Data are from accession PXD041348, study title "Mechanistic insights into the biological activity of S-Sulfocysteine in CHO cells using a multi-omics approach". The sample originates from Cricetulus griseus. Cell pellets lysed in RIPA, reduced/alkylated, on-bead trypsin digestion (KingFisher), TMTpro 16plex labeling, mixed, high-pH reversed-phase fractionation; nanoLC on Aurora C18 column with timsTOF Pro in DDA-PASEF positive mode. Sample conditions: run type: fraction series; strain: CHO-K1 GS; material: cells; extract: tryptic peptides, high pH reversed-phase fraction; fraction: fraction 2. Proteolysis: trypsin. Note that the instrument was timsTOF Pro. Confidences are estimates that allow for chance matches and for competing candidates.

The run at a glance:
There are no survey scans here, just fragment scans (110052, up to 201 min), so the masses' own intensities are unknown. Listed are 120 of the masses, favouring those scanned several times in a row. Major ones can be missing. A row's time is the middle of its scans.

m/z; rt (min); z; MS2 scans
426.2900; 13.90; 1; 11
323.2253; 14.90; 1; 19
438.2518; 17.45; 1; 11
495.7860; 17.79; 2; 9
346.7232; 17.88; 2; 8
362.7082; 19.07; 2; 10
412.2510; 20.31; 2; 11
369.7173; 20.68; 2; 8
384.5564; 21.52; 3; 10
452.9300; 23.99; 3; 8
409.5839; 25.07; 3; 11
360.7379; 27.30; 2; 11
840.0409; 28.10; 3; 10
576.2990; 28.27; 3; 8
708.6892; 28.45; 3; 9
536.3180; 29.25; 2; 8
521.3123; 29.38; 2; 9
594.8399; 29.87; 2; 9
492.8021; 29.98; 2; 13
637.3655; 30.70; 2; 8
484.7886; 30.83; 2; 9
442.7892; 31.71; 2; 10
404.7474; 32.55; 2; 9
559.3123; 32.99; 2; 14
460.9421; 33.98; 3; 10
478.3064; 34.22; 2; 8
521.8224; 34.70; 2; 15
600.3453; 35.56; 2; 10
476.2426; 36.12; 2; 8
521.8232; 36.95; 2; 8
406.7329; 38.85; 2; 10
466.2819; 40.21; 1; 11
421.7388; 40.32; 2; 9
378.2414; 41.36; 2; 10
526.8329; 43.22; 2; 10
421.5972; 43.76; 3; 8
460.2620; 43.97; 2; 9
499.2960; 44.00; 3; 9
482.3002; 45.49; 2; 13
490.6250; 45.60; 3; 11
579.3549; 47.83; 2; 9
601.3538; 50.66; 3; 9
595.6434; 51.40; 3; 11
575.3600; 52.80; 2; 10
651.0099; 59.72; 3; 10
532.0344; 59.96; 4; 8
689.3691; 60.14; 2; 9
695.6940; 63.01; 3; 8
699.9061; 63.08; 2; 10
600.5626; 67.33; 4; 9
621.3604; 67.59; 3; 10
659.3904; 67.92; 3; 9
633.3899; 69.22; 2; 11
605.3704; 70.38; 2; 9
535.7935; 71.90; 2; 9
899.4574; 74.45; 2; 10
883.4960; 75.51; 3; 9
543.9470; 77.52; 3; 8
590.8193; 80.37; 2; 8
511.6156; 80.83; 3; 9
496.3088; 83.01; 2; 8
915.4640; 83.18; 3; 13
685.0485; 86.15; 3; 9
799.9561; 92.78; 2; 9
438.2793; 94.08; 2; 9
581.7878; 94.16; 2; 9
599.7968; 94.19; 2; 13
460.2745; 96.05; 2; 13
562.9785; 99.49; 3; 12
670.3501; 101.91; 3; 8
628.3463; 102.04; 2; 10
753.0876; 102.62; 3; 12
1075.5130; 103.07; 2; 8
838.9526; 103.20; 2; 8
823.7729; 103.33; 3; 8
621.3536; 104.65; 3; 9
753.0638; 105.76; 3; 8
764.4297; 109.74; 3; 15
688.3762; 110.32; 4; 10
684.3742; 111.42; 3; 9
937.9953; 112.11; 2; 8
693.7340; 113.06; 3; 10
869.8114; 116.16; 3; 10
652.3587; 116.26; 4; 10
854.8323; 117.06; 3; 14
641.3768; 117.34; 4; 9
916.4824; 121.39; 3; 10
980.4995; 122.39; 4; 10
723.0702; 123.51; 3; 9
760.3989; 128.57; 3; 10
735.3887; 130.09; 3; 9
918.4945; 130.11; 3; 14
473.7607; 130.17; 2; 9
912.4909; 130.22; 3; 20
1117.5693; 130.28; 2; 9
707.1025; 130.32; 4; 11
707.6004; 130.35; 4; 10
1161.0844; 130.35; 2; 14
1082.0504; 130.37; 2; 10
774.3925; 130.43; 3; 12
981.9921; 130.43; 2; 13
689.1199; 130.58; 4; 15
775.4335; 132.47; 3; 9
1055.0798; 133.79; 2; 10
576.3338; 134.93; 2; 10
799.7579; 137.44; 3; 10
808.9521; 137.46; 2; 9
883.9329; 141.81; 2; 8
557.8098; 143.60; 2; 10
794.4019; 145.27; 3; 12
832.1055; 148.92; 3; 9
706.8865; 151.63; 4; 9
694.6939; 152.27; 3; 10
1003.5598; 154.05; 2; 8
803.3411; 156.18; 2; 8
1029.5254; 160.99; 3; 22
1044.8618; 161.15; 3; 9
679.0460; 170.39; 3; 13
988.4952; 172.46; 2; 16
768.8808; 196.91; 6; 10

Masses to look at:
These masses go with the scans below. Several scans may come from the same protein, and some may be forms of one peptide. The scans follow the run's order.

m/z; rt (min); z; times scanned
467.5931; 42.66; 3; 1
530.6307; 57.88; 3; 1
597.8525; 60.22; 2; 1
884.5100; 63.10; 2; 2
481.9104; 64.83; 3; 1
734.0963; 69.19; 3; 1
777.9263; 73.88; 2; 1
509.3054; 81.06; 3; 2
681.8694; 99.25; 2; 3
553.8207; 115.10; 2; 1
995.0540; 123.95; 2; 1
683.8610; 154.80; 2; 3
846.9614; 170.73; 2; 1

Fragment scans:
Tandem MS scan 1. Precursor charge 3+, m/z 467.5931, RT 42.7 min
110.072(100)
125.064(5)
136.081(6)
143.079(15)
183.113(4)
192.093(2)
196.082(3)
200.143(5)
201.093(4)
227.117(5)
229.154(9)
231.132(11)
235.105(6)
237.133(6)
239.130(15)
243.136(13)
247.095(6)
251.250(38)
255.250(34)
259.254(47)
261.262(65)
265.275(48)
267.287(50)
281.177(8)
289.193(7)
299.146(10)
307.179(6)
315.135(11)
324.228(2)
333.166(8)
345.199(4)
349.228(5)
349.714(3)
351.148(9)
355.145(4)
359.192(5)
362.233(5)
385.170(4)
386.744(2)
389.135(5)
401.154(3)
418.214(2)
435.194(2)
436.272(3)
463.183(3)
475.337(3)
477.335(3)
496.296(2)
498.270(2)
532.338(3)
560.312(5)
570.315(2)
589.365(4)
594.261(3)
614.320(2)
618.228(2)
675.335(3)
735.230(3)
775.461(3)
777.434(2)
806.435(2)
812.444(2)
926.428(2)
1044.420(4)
Putative peptide: (tmtpro)-GIGGHDNISAR - probable, 95%
From: Regulator of MON1-CCZ1 complex (Rmc1, A0A3L7I2J4)
Matched peaks: 110.07 immonium H | 560.31 y5 | 362.23 b1 | 589.37 b4 | 532.34 b3 | 675.34 y6 | 926.43 y9

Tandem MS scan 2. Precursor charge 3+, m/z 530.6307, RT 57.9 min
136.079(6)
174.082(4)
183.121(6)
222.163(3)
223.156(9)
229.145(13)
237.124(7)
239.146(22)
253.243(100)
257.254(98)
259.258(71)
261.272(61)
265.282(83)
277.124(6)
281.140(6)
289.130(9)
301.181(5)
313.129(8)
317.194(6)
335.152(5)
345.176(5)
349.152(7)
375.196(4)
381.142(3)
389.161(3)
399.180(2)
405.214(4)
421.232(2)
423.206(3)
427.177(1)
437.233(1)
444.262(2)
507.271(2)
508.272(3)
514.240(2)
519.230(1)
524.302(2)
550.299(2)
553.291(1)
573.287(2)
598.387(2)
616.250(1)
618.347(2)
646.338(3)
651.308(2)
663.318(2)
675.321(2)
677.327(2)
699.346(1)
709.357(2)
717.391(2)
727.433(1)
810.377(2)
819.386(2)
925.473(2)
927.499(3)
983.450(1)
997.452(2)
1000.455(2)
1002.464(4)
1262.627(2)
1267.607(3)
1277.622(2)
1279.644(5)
Putative peptide: no confident match

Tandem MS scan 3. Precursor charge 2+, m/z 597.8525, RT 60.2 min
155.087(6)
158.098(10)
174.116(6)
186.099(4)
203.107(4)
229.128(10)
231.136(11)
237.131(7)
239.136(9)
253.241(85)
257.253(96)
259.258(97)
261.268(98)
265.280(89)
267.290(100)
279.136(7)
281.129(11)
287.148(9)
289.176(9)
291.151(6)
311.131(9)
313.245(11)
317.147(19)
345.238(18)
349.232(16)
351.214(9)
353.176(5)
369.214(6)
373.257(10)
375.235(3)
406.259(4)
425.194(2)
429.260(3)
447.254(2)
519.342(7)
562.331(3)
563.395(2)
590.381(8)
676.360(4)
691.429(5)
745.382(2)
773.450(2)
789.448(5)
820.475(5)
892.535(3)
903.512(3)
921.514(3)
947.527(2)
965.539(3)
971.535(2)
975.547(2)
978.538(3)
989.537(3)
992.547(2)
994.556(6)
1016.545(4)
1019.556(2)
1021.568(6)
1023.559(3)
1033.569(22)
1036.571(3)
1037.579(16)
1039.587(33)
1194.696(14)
Putative peptide: (tmtpro)-TLATETVR - likely, 80%; something unlisted - unlikely, 20%
From: T-complex protein 1 subunit delta (Cct4, A0A8C2MDL6), if the peptide is right
Matched peaks: 1194.70 prec | 590.38 b3 | 519.34 b2 | 820.48 b5 | 691.43 b4 | 789.45 y7 | 676.36 y6 | 406.26 b1 | 375.24 y3 | 921.51 b6 | 903.51 b6-18

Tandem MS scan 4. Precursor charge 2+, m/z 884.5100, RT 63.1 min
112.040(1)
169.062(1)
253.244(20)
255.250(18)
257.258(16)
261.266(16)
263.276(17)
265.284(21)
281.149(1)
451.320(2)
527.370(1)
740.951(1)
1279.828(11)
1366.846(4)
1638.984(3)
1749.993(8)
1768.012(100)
Putative peptide: (ac)-SGTNSPEAVK(tmtpro)K(tmtpro) - probable, 90%
From: Protein MON2 homolog (Mon2, A0A8C2M3H0)
Matched peaks: 1768.01 prec | 1279.83 y6 | 1366.85 y7 | 1638.98 y10 | 451.32 y1 | 169.06 b2-18 | 740.95 y8^2

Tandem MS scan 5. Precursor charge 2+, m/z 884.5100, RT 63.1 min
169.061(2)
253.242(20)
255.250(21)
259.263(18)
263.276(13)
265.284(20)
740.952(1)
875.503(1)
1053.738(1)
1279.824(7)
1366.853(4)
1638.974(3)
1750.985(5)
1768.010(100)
Same precursor as scan 4 and at about the same time. Recurring here: that scan's y6, y7, y8^2 and y10.
Putative peptide: (ac)-SGTNSPEAVK(tmtpro)K(tmtpro) - probable, 90%
From: Protein MON2 homolog (Mon2, A0A8C2M3H0)
Matched peaks: 1768.01 prec | 1279.82 y6 | 1366.85 y7 | 1638.97 y10 | 169.06 b2-18 | 875.50 prec-18^2 | 1053.74 y4 | 740.95 y8^2

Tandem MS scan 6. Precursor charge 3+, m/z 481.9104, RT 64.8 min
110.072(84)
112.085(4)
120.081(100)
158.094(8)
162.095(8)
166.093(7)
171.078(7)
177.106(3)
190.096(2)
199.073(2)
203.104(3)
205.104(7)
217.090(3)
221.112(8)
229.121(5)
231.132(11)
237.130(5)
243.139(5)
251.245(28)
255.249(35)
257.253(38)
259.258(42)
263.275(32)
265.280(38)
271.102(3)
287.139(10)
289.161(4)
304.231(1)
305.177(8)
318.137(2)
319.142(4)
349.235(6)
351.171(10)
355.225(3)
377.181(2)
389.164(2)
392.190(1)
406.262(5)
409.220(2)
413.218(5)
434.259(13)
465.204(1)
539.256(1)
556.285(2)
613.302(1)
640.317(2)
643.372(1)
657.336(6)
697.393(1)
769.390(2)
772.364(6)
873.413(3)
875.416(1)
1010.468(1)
Putative peptide: (tmtpro)-EHTDTFSFR - confident, 99%
From: Prostaglandin F2 receptor negative regulator (Ptgfrn, A0A9J7J584)
Matched peaks: 120.08 immonium F | 110.07 immonium H | 434.26 b1 | 158.09 y1-17 | 772.36 y6 | 657.34 y5 | 406.26 a1 | 873.41 y7 | 409.22 y3 | 556.29 y4 | 640.32 y5-17 | 769.39 b4-18 | 392.19 y3-17 | 539.26 y4-17 | 1010.47 y8

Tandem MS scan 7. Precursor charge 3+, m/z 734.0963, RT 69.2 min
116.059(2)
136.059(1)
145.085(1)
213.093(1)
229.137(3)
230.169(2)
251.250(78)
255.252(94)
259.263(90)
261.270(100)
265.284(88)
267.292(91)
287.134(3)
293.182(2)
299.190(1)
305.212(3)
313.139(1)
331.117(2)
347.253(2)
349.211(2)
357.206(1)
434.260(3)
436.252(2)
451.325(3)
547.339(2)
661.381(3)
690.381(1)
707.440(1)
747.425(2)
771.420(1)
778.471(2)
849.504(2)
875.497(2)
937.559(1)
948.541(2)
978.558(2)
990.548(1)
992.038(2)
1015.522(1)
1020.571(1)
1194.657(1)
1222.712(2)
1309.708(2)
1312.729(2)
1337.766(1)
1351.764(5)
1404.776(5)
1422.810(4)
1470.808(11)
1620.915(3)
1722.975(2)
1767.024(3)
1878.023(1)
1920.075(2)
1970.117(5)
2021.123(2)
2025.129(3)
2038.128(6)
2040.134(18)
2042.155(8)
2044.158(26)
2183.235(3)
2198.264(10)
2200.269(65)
Putative peptide: (tmtpro)-ELNK(tmtpro)EEAAQQK(tmtpro) - probable, 90%
From: Protein MON2 homolog (Mon2, A0A8C2M3H0)
Matched peaks: 2200.27 prec | 1351.76 b6 | 1404.78 b7-18 | 1422.81 b7 | 1767.02 y10 | 305.21 tag ion | 661.38 b3 | 434.26 b1 | 451.33 y1 | 849.50 y5 | 1222.71 b5 | 875.50 b10^2 | 978.56 y6 | 547.34 b2 | 778.47 y4 | 747.43 b8^2 | 707.44 y3

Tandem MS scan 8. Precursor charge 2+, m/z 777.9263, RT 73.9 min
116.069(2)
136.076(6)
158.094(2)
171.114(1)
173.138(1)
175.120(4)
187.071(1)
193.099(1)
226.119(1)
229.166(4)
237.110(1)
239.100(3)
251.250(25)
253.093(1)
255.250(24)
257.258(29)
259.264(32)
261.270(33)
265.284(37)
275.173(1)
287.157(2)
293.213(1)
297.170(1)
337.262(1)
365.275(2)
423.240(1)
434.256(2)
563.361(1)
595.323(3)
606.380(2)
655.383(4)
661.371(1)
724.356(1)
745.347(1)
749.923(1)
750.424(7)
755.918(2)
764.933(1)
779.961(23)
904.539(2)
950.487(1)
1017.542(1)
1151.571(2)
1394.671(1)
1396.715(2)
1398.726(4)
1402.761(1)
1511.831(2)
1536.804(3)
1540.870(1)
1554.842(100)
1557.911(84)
Putative peptide: (tmtpro)-VTTPQEGYISR - probable, 90%
From: Protein MON2 homolog (Mon2, A0A8C2M3H0)
Matched peaks: 1554.84 prec | 136.08 immonium Y | 175.12 y1 | 595.32 y5 | 158.09 y1-17 | 606.38 b3 | 1151.57 y10 | 724.36 y6 | 1017.54 b7

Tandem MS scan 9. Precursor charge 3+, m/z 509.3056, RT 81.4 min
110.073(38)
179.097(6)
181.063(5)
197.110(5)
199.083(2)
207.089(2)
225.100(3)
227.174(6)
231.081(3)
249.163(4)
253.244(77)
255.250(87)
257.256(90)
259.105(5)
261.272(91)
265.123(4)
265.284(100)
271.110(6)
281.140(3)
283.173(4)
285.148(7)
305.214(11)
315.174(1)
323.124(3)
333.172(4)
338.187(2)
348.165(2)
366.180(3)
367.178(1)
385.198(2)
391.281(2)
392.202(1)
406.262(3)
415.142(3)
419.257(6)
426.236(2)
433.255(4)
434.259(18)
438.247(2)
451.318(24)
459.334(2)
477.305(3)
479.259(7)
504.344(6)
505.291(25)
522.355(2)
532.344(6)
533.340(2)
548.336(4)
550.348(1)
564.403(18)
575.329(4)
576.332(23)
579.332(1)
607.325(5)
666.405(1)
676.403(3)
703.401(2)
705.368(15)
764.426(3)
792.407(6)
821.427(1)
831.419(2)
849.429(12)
Putative peptide: (tmtpro)-EAAESGIIK(tmtpro) - confident, 99%
From: Protein MON2 homolog (Mon2, A0A8C2M3H0)
Matched peaks: 505.29 b2 | 451.32 y1 | 576.33 b3 | 564.40 y2 | 434.26 b1 | 705.37 b4 | 849.43 b6 | 305.21 tag ion | 792.41 b5 | 548.34 a3 | 477.31 a2 | 406.26 a1 | 831.42 b6-18 | 821.43 a6

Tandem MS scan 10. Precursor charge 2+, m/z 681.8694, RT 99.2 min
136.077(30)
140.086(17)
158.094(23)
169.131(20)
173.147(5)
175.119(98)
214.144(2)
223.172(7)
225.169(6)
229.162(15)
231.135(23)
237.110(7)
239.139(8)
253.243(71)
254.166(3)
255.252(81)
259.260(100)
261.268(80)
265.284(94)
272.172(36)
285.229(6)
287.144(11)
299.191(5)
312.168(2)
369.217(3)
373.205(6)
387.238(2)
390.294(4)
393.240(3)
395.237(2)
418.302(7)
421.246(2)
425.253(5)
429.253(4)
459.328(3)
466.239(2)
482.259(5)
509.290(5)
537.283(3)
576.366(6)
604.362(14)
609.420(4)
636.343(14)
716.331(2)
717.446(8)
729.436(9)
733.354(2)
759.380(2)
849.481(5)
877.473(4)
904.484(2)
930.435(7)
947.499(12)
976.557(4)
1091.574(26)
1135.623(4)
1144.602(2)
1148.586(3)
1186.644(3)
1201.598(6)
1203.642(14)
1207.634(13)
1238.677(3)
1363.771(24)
Putative peptide: (tmtpro)-LGELC(cam)VDPR - confident, 99%
From: Protein MON2 homolog (Mon2, A0A8C2M3H0)
Matched peaks: 175.12 y1 | 272.17 y2 | 1091.57 b7 | 158.09 y1-17 | 604.36 b3 | 717.45 b4 | 418.30 b1 | 576.37 a3 | 849.48 a5 | 877.47 b5 | 759.38 y6

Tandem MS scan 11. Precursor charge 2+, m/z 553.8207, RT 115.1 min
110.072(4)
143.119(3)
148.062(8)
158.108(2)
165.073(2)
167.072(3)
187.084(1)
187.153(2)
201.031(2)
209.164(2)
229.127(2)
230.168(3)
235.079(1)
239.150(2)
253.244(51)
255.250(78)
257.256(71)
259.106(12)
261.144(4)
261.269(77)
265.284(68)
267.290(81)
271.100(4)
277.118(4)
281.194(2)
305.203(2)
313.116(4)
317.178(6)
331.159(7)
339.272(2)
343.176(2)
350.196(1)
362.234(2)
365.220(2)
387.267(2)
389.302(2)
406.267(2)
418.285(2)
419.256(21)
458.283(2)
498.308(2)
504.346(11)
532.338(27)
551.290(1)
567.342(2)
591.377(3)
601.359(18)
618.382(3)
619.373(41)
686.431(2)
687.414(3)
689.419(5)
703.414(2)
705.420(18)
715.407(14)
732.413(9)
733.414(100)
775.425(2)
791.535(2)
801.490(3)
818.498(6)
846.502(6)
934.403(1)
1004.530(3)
Putative peptide: (tmtpro)-GGISNILE - confident, 99%
From: T-complex protein 1 subunit delta (Cct4, A0A8C2MDL6)
Matched peaks: 733.41 b5 | 619.37 b4 | 532.34 b3 | 419.26 b2 | 705.42 a5 | 601.36 b4-18 | 715.41 b5-18 | 504.35 a3 | 148.06 y1 | 846.50 b6 | 818.50 a6 | 261.14 y2 | 591.38 a4 | 362.23 b1

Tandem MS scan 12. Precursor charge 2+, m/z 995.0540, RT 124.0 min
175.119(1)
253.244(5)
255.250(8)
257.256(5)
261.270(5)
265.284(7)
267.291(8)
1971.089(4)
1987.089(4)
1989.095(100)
Putative peptide: (tmtpro)-AENAGLNPISTVTELR - possible, 60%; something unlisted - possible, 40%
From: T-complex protein 1 subunit delta (Cct4, A0A8C2MDL6), if the peptide is right
Matched peaks: 1989.10 prec | 175.12 y1

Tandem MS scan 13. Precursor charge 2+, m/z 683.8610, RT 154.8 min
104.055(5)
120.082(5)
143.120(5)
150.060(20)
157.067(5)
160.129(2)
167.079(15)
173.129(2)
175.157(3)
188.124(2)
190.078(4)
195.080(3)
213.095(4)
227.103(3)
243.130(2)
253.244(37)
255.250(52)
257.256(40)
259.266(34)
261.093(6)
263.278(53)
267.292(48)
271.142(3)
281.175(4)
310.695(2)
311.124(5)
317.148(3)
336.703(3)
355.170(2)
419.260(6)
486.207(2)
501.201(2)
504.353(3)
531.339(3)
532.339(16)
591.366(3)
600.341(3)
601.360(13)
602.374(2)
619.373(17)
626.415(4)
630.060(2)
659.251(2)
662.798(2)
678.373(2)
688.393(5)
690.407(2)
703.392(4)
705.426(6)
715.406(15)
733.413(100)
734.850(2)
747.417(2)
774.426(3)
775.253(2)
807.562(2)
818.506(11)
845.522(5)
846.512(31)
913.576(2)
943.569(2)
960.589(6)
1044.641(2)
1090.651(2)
Compared with scan 11, this peptide measures about 260.08 Da heavier. Recurring here: scan 11's b2, b3, b4, b5 and b6.
Putative peptide: (tmtpro)-GGISNILEEM - confident, 98%
From: T-complex protein 1 subunit delta (Cct4, A0A8C2MDL6)
Matched peaks: 733.41 b5 | 846.51 b6 | 150.06 y1 | 619.37 b4 | 532.34 b3 | 715.41 b5-18 | 601.36 b4-18 | 818.51 a6 | 261.09 y2-18 | 419.26 b2 | 705.43 a5 | 104.06 immonium M | 504.35 a3

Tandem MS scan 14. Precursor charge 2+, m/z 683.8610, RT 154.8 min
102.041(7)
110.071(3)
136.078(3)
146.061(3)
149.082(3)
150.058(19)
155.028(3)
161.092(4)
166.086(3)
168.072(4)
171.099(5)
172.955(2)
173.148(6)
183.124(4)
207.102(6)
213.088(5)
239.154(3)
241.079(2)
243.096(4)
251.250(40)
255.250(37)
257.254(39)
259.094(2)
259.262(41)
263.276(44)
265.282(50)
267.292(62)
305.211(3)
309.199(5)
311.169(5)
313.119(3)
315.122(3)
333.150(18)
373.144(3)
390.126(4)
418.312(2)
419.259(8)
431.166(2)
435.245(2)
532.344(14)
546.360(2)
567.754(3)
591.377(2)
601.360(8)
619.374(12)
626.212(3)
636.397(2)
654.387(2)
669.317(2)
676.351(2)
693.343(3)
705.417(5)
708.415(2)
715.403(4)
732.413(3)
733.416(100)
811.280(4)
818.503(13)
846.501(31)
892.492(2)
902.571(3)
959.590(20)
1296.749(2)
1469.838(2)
Same precursor as scan 13 and at about the same time. Shared peaks include scan 13's b2, b3, b4, b5, b6 and y1.
Putative peptide: (tmtpro)-GGISNILEEM - confident, 99%
From: T-complex protein 1 subunit delta (Cct4, A0A8C2MDL6)
Matched peaks: 733.42 b5 | 846.50 b6 | 959.59 b7 | 150.06 y1 | 532.34 b3 | 818.50 a6 | 619.37 b4 | 419.26 b2 | 601.36 b4-18 | 705.42 a5 | 390.13 y3-18 | 715.40 b5-18 | 591.38 a4

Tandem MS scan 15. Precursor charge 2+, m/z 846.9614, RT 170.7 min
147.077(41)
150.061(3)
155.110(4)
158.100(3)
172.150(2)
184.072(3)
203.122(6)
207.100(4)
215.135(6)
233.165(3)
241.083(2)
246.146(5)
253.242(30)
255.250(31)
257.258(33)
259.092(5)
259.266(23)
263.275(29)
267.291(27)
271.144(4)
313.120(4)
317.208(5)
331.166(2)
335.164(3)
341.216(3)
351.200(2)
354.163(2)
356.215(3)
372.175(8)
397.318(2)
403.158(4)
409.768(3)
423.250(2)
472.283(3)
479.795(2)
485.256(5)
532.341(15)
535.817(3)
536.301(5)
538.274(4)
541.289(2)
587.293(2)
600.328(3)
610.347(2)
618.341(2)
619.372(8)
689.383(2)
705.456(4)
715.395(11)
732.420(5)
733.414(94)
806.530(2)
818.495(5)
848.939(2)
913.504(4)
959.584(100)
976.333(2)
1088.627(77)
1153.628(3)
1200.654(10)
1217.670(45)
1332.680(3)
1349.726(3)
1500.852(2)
Against scan 13, this peptide measures about 326.20 Da heavier. Shared peaks include scan 13's b3, b4 and b5.
Putative peptide: (tmtpro)-GGISNILEEMVVQ - confident, 99%
From: T-complex protein 1 subunit delta (Cct4, A0A8C2MDL6)
Matched peaks: 959.58 b7 | 733.41 b5 | 1088.63 b8 | 1217.67 b9 | 147.08 y1 | 532.34 b3 | 619.37 b4 | 372.18 int(LEE) | 259.09 int(EE) | 246.15 y2 | 341.22 int(NIL) | 356.22 int(ILE) | 241.08 int(EE-18) | 354.16 int(LEE-18)

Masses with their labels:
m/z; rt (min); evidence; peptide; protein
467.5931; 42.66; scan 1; (tmtpro)-GIGGHDNISAR; Rmc1
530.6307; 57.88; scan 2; unlabelled; -
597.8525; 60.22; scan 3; (tmtpro)-TLATETVR (uncertain); Cct4, if the peptide is right
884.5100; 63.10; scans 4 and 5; (ac)-SGTNSPEAVK(tmtpro)K(tmtpro); Mon2
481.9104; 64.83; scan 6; (tmtpro)-EHTDTFSFR; Ptgfrn
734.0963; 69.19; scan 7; (tmtpro)-ELNK(tmtpro)EEAAQQK(tmtpro); Mon2
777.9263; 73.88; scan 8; (tmtpro)-VTTPQEGYISR; Mon2
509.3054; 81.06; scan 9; (tmtpro)-EAAESGIIK(tmtpro); Mon2
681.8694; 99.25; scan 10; (tmtpro)-LGELC(cam)VDPR; Mon2
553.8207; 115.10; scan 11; (tmtpro)-GGISNILE; Cct4
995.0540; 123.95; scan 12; (tmtpro)-AENAGLNPISTVTELR (uncertain); Cct4, if the peptide is right
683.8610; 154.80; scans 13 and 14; (tmtpro)-GGISNILEEM; Cct4
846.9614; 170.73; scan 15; (tmtpro)-GGISNILEEMVVQ; Cct4

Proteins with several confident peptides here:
- Scans 4, 5, 7, 8, 9 and 10: 5 peptides of Protein MON2 homolog (Mon2, A0A8C2M3H0). These scans cover residues 2-12, 37-45, 987-997, 1027-1035 and 1594-1604 of its 1716 residues.
- Scans 11, 13, 14 and 15: 3 peptides of T-complex protein 1 subunit delta (Cct4, A0A8C2MDL6). These scans cover residues 498-510 of its 539 residues. Scans 3 and 12 may belong here too.